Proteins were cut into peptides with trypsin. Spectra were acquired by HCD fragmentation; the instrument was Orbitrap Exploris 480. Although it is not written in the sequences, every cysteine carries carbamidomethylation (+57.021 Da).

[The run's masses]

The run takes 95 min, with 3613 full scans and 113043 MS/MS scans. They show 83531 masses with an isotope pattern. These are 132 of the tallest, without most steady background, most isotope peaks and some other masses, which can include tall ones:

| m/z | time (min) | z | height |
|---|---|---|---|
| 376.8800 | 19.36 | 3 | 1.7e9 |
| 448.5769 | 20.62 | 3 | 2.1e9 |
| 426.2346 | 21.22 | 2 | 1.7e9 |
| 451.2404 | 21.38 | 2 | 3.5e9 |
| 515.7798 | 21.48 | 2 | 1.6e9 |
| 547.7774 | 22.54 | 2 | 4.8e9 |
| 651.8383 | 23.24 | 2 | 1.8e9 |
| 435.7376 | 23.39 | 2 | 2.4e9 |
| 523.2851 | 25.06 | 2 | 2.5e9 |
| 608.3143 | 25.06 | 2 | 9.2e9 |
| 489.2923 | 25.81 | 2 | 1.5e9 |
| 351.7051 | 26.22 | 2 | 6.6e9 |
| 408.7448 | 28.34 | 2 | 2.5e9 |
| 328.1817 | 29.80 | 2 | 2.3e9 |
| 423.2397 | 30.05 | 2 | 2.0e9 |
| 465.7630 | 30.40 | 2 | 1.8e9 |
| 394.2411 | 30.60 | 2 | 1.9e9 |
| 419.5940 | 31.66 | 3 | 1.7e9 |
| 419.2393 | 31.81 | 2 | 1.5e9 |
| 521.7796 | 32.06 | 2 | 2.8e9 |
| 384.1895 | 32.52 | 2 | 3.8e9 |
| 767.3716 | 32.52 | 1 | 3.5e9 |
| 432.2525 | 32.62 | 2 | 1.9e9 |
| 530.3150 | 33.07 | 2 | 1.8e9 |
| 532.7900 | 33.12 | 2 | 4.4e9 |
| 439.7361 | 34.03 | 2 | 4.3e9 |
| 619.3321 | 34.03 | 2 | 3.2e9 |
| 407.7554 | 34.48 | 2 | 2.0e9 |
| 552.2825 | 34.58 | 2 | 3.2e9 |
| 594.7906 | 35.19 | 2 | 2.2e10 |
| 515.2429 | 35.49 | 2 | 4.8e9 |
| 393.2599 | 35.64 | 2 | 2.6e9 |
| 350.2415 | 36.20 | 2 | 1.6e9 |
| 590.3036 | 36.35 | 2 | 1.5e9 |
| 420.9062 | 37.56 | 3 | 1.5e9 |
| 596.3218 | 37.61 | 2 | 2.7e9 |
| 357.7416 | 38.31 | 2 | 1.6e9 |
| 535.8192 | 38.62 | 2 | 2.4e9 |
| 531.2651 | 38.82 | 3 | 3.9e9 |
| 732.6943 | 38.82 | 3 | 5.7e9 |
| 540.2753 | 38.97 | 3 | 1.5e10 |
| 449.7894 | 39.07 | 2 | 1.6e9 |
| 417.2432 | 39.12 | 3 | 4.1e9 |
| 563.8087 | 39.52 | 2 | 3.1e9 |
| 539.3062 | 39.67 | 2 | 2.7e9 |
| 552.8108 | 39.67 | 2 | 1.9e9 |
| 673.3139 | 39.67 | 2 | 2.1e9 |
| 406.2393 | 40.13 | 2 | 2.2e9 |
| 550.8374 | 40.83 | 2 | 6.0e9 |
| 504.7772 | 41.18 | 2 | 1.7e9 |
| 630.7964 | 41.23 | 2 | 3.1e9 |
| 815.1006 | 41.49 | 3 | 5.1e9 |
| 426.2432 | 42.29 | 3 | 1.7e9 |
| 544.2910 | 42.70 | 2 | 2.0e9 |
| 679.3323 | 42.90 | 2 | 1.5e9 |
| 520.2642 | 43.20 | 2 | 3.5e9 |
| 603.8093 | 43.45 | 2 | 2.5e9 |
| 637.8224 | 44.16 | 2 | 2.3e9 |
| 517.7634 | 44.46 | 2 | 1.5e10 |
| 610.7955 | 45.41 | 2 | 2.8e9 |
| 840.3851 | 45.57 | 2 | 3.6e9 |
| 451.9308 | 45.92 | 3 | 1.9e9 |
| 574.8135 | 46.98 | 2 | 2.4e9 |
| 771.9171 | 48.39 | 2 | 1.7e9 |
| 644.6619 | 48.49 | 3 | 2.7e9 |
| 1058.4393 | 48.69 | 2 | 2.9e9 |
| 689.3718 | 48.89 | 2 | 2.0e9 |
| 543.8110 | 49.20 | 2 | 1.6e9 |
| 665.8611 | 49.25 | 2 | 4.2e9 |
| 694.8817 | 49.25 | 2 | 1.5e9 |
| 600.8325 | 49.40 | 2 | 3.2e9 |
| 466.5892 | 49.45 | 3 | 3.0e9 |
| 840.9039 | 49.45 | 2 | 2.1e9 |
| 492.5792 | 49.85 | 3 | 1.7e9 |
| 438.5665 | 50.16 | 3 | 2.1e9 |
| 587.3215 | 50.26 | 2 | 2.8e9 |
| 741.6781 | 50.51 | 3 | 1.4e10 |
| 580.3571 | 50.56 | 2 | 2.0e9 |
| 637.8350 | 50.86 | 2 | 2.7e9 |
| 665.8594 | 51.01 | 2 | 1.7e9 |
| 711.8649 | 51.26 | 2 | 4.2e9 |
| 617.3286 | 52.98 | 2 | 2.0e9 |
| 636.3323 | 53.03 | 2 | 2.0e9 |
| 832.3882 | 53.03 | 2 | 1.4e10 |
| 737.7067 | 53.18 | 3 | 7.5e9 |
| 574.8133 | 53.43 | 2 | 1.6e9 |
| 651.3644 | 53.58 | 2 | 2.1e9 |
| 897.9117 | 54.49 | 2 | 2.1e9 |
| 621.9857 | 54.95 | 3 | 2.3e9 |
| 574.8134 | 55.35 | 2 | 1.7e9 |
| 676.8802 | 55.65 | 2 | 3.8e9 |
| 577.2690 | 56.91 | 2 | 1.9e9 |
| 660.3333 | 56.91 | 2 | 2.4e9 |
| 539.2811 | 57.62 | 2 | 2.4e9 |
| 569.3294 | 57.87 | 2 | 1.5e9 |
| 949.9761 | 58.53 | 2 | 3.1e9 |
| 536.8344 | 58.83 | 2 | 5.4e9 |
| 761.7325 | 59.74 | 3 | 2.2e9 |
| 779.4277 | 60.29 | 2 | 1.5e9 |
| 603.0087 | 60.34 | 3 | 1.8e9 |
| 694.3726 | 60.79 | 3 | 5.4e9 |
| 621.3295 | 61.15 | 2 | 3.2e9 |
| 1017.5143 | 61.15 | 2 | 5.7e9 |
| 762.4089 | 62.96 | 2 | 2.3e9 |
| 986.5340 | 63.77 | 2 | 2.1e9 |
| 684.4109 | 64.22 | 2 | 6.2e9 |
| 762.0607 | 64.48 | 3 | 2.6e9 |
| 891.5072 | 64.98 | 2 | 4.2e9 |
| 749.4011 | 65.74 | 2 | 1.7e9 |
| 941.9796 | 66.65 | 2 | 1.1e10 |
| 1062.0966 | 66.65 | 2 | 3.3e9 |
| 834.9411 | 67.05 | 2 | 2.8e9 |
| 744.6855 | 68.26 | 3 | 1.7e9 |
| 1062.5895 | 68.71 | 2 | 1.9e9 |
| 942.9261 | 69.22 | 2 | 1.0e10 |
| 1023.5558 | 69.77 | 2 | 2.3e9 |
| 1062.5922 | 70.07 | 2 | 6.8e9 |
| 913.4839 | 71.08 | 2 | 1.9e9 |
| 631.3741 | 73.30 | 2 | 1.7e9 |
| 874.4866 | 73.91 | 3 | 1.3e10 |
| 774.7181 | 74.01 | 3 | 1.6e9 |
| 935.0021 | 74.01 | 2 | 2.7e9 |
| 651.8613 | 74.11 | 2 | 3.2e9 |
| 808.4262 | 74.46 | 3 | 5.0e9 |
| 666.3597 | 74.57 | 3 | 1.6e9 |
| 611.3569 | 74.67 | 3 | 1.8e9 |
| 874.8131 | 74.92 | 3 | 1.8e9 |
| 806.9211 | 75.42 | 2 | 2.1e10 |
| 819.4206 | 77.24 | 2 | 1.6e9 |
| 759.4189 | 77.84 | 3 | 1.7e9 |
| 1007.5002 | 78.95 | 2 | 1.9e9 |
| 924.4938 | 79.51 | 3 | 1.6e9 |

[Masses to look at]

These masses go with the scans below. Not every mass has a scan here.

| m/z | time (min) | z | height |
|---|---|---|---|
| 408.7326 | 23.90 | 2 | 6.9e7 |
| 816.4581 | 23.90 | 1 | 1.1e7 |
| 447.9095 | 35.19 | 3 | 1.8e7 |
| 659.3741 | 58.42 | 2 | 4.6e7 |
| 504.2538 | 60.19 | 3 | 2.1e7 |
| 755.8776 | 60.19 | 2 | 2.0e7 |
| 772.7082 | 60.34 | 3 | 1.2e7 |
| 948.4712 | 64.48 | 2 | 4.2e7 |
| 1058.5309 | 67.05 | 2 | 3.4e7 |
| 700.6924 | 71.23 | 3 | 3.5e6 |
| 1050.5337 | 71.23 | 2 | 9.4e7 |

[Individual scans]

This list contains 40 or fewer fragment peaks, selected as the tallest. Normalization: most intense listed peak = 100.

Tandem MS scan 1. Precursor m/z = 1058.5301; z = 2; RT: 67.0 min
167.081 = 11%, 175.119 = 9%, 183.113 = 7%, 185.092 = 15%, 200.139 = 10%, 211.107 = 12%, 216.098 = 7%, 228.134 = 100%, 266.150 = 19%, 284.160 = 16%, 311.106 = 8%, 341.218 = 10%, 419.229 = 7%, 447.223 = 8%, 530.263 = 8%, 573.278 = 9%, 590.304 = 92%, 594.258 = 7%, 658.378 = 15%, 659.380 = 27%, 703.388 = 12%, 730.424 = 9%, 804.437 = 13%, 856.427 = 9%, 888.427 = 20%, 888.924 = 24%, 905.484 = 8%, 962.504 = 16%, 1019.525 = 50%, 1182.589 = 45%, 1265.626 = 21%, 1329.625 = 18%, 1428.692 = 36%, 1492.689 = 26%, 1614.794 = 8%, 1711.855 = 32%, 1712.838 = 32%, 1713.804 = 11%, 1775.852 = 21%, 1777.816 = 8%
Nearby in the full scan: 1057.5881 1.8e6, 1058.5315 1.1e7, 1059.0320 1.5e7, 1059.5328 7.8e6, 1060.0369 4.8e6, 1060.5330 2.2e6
Putative peptide: LNIPSVYM[+15.9949]YGGTTLPGNFR (prob. 0.99)
Labelled peaks:
mz,ion
167.08,internal PS-H2O
175.12,y1
185.09,internal PS
200.14,a2
211.11,b2-NH3
216.10,internal GGT
228.13,b2
266.15,internal PSV-H2O
284.16,internal PSV
311.11,internal YM[+15.9949]
341.22,b3
447.22,internal PSVY
573.28,y5-NH3
590.30,y5
594.26,internal PSVYM[+15.9949]
703.39,y6
804.44,y7
856.43,y16-CH4SO++
888.43,y16++
888.92,y16++ 13C
905.48,y8
962.50,y9
1019.53,y10
1182.59,y11
1265.63,y12-CH4SO
1329.63,y12
1428.69,y13-CH4SO
1492.69,y13
1614.79,y15-CH4SO
1775.85,y16

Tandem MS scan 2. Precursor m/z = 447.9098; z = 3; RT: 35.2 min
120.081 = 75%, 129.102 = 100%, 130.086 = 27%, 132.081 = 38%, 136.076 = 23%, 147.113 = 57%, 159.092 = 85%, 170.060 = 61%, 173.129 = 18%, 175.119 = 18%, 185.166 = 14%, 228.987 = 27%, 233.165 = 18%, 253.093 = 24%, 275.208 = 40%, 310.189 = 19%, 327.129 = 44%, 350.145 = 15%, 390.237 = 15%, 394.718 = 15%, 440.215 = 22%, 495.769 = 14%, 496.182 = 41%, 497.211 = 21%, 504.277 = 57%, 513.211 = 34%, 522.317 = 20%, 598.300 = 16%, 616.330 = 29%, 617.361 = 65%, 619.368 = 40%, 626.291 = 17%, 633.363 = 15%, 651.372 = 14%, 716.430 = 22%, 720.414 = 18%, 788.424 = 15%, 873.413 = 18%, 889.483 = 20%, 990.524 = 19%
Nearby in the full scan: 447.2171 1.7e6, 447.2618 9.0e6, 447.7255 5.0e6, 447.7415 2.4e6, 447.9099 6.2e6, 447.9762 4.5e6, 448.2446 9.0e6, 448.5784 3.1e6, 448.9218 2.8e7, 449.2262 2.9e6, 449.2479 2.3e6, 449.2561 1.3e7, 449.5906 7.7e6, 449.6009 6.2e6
Putative peptide: unidentified

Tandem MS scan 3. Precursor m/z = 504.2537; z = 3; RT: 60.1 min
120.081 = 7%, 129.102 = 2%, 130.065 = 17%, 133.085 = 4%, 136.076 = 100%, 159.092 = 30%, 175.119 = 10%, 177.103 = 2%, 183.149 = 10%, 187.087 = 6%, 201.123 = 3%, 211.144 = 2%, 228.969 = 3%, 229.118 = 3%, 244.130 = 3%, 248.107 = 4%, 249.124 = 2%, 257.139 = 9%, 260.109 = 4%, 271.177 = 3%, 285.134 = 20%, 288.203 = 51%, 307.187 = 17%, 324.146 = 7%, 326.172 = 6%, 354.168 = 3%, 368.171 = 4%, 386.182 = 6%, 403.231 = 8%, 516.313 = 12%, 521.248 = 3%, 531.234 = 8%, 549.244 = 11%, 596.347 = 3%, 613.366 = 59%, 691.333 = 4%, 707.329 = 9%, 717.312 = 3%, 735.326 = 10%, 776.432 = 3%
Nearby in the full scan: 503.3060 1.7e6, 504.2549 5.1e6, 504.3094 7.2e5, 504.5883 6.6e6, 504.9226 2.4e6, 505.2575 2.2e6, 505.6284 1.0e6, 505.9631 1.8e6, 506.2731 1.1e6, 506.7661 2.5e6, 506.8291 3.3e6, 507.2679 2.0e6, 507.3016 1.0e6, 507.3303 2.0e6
Putative peptide: HFTYWYPLDLR (prob. 0.99)
Labelled peaks:
mz,ion
120.08,imm. F
136.08,imm. Y
159.09,imm. W
175.12,y1
183.15,internal PL-CO
201.12,internal LD-CO
211.14,internal PL
229.12,internal LD
249.12,internal FT
257.14,a2
271.18,y2-NH3
285.13,b2
288.20,y2
307.19,y5++
326.17,internal PLD
386.18,b3
403.23,y3
516.31,y4
521.25,a4
531.23,b4-H2O
549.24,b4
613.37,y5
707.33,a5
717.31,b5-H2O
735.33,b5
776.43,y6

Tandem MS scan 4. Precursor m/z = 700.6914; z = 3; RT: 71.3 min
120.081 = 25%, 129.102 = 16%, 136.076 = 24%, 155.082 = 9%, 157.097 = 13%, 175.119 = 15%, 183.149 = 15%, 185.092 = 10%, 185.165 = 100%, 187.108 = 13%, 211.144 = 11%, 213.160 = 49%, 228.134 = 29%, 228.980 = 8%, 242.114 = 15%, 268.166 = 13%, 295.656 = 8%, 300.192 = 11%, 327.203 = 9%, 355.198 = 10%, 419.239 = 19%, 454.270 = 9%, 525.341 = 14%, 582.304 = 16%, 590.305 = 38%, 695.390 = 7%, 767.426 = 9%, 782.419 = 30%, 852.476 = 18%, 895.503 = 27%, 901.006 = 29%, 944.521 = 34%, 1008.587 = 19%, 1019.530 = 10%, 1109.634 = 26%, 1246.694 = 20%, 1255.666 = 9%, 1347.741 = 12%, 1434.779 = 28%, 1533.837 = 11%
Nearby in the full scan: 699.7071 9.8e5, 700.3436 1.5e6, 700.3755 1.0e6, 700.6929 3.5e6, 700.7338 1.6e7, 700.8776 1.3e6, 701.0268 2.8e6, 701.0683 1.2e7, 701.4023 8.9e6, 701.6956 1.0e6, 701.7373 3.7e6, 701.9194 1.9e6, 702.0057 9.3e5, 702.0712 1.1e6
Relative to scan 1, the neutral mass is about 15.99 Da lighter. Recurring here: scan 1's b2, y1, y5 and y10.
Putative peptide: LNIPSVYMYGGTTLPGNFR (prob. 0.60); alternatively something else (prob. 0.40)
Labelled peaks:
mz,ion
120.08,imm. F
136.08,imm. Y
175.12,y1
228.13,b2
295.66,y5++
590.31,y5
1019.53,y10

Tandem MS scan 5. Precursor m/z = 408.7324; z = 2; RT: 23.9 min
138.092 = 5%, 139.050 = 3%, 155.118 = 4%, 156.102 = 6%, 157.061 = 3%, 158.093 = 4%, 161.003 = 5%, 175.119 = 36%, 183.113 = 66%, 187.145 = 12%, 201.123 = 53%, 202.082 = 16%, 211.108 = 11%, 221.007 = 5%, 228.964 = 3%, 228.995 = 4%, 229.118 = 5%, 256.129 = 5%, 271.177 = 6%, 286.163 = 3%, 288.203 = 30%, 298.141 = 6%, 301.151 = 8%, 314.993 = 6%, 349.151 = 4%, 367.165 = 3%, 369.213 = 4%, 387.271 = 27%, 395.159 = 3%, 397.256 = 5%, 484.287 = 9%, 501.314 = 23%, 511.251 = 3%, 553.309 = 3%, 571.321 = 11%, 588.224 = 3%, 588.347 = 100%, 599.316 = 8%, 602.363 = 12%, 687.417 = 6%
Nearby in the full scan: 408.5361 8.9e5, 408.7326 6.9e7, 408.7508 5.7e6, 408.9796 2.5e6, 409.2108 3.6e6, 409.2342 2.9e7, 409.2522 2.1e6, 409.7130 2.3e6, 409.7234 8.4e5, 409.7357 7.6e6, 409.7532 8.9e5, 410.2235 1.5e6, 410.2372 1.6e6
Putative peptide: EVSNVLR (prob. 0.98)
Labelled peaks:
mz,ion
158.09,y1-NH3
175.12,y1
201.12,a2
202.08,internal SN
211.11,b2-H2O
229.12,b2
271.18,y2-NH3
286.16,y5-NH3++
288.20,y2
298.14,b3-H2O
301.15,internal VSN
387.27,y3
484.29,y4-NH3
501.31,y4
511.25,b5-H2O
571.32,y5-NH3
588.35,y5
687.42,y6

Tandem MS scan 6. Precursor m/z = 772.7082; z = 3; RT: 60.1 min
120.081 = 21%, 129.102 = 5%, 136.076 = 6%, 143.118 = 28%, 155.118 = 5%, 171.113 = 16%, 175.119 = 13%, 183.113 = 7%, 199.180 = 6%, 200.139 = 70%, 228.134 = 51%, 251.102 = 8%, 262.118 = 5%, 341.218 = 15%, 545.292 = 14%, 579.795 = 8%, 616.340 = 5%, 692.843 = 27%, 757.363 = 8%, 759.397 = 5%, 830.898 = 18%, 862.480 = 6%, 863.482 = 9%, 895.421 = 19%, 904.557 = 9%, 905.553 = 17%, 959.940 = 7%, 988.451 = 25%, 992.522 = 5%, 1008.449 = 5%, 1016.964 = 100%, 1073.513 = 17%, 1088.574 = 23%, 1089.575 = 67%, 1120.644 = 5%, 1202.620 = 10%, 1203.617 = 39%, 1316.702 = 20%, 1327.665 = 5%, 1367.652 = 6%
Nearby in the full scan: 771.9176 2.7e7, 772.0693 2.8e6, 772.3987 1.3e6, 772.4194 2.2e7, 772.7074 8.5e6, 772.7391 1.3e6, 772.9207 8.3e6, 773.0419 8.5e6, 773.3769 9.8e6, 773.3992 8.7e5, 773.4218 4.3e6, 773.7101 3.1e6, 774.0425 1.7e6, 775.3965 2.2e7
Putative peptide: GLIGGEEFEPEERNPMIGWR (prob. 0.99)
Labelled peaks:
mz,ion
120.08,imm. F
143.12,a2
171.11,b2
175.12,y1
228.13,internal IGG
341.22,b4
579.80,y9++
692.84,y11++
757.36,y12++
759.40,y6
830.90,y13++
895.42,y14++
959.94,y15++
988.45,y16++
1008.45,y17-NH3++
1016.96,y17++
1073.51,y18++
1367.65,y11-NH3

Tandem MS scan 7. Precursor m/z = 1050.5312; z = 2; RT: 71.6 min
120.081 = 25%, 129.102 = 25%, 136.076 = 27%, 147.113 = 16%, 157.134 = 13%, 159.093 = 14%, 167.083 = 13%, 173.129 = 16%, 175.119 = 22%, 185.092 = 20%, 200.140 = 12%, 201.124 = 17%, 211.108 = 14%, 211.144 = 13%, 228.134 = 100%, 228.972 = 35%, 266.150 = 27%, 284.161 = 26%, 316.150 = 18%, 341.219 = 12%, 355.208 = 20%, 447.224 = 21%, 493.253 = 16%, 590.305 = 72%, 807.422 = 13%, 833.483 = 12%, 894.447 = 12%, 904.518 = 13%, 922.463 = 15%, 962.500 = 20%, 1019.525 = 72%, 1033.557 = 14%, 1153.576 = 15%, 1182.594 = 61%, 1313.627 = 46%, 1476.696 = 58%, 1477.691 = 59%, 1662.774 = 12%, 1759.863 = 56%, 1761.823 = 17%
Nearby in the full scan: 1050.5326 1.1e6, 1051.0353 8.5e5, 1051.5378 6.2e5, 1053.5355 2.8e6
Relative to scan 1, this peptide measures about 16.00 Da lighter. Shared peaks include that scan's b2, b3, y1, y5, y9, y10 and y11. Shifted by that mass: that scan's y12 to 1313.63, y13 to 1476.70, y16 to 1759.86.
Putative peptide: LNIPSVYMYGGTTLPGNFR (prob. 0.99)
Labelled peaks:
mz,ion
120.08,imm. F
136.08,imm. Y
167.08,internal PS-H2O
175.12,y1
185.09,internal PS
200.14,a2
211.11,b2-NH3
211.14,internal IP
228.13,b2
266.15,internal PSV-H2O
284.16,internal PSV
341.22,b3
447.22,internal PSVY
493.25,y4
590.31,y5
962.50,y9
1019.53,y10
1182.59,y11
1313.63,y12
1476.70,y13
1477.69,y13 13C
1662.77,y15
1759.86,y16

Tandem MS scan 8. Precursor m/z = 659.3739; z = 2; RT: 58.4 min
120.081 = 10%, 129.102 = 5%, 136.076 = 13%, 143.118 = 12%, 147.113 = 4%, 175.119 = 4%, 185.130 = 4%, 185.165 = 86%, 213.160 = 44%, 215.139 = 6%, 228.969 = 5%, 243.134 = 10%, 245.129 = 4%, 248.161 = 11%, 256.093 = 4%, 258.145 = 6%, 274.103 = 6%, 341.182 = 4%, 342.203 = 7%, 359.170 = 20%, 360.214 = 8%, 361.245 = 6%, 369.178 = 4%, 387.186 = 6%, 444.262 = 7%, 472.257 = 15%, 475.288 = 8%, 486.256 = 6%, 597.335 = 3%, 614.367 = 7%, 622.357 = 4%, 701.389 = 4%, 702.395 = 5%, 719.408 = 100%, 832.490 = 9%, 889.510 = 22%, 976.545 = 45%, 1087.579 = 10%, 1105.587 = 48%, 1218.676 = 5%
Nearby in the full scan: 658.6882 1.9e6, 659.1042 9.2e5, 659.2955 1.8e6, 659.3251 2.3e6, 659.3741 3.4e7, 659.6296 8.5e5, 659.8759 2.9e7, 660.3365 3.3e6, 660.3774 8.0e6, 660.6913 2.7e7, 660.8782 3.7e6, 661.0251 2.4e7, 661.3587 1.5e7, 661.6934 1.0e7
Putative peptide: VLESGLPFNLK[+14.0157]S (prob. 0.90)
Labelled peaks:
mz,ion
120.08,imm. F
185.17,a2
213.16,b2
215.14,internal LE-CO
243.13,internal LE
245.13,internal PF
248.16,y2
256.09,internal ESG-H2O
258.15,internal SGL
274.10,internal ESG
342.20,b3
359.17,internal PFN
361.25,y3
387.19,internal LESG
472.26,internal LPFN
475.29,y4
486.26,b5
614.37,internal PFNLK[+14.0157]
622.36,y5
719.41,y6
832.49,y7
889.51,y8
976.55,y9
1087.58,y10-H2O
1105.59,y10
1218.68,y11

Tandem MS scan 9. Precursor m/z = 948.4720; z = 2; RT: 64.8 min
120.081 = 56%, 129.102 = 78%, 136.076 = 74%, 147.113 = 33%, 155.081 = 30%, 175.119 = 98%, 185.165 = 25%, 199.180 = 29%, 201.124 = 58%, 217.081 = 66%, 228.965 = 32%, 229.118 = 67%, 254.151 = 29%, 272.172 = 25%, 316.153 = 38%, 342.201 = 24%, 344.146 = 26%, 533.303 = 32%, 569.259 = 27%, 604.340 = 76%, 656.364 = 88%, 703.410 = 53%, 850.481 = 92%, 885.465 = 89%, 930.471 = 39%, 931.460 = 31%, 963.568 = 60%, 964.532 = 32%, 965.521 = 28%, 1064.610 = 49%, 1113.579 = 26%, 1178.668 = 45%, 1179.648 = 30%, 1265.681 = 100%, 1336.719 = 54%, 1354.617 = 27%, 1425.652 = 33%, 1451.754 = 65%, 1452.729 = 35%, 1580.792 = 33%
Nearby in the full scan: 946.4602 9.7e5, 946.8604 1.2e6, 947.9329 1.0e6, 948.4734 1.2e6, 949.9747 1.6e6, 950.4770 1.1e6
Putative peptide: no confident match

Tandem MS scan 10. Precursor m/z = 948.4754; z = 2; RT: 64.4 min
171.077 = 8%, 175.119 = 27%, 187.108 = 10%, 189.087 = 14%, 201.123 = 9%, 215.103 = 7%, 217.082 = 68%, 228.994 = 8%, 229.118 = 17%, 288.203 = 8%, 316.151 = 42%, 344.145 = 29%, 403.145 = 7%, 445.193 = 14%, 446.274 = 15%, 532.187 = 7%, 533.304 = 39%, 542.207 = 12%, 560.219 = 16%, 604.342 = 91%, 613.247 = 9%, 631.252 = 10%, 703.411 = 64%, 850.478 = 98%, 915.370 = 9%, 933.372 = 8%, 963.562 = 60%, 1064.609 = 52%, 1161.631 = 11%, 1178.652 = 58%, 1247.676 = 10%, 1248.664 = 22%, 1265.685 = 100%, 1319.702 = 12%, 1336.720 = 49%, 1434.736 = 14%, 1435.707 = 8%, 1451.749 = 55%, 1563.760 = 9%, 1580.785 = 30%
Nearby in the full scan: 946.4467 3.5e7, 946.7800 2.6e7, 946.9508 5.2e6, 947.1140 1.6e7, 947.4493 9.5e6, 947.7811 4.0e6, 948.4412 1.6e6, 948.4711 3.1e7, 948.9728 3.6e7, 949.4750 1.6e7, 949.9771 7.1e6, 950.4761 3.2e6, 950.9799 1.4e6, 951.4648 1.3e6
Putative peptide: unknown

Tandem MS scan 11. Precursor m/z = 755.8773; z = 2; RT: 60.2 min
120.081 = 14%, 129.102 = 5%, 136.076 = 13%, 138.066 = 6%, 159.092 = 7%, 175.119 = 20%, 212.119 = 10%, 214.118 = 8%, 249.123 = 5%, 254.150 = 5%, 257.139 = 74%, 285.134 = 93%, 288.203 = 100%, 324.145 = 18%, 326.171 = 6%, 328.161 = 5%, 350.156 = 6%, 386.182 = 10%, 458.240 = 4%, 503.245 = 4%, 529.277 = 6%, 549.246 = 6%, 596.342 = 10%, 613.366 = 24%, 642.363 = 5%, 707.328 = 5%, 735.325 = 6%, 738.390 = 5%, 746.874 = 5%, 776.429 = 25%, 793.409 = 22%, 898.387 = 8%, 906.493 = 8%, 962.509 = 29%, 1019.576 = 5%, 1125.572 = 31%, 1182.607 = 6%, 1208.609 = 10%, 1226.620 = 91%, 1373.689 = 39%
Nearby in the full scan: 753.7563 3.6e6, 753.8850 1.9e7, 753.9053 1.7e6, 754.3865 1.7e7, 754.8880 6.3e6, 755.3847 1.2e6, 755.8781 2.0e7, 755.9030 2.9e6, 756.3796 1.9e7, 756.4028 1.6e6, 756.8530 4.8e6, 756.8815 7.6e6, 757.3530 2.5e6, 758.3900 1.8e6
Same neutral mass as scan 3, in a different charge state and at about the same time. Shared peaks include that scan's b2, b3, b4, b5, y1, y2, y5 and y6.
Putative peptide: HFTYWYPLDLR (prob. 0.99)
Labelled peaks:
mz,ion
120.08,imm. F
136.08,imm. Y
159.09,imm. W
175.12,y1
249.12,internal FT
257.14,a2
285.13,b2
288.20,y2
326.17,internal PLD
386.18,b3
549.25,b4
596.34,y5-NH3
613.37,y5
707.33,a5
735.33,b5
746.87,parent-H2O++
776.43,y6
898.39,b6
962.51,y7
1125.57,y8
1208.61,y9-H2O
1226.62,y9
1373.69,y10
Further peaks fit a co-eluting peptide: VNNYLLPYLESGK, 2+, precursor 755.40. Ions: b2 214.12, b3 328.16, y7 793.41, y8 906.49, y9 1019.58

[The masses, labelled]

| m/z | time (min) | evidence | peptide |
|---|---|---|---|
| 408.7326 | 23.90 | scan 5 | EVSNVLR |
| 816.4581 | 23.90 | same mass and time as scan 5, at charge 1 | EVSNVLR |
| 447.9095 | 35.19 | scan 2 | no label |
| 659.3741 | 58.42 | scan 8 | VLESGLPFNLK[+14.0157]S |
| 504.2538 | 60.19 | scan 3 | HFTYWYPLDLR |
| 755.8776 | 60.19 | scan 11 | HFTYWYPLDLR |
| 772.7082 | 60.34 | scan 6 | GLIGGEEFEPEERNPMIGWR |
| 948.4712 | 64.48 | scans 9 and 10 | no label |
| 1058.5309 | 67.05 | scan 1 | LNIPSVYM[+15.9949]YGGTTLPGNFR |
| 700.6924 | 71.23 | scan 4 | LNIPSVYMYGGTTLPGNFR (uncertain) |
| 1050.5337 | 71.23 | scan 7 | LNIPSVYMYGGTTLPGNFR |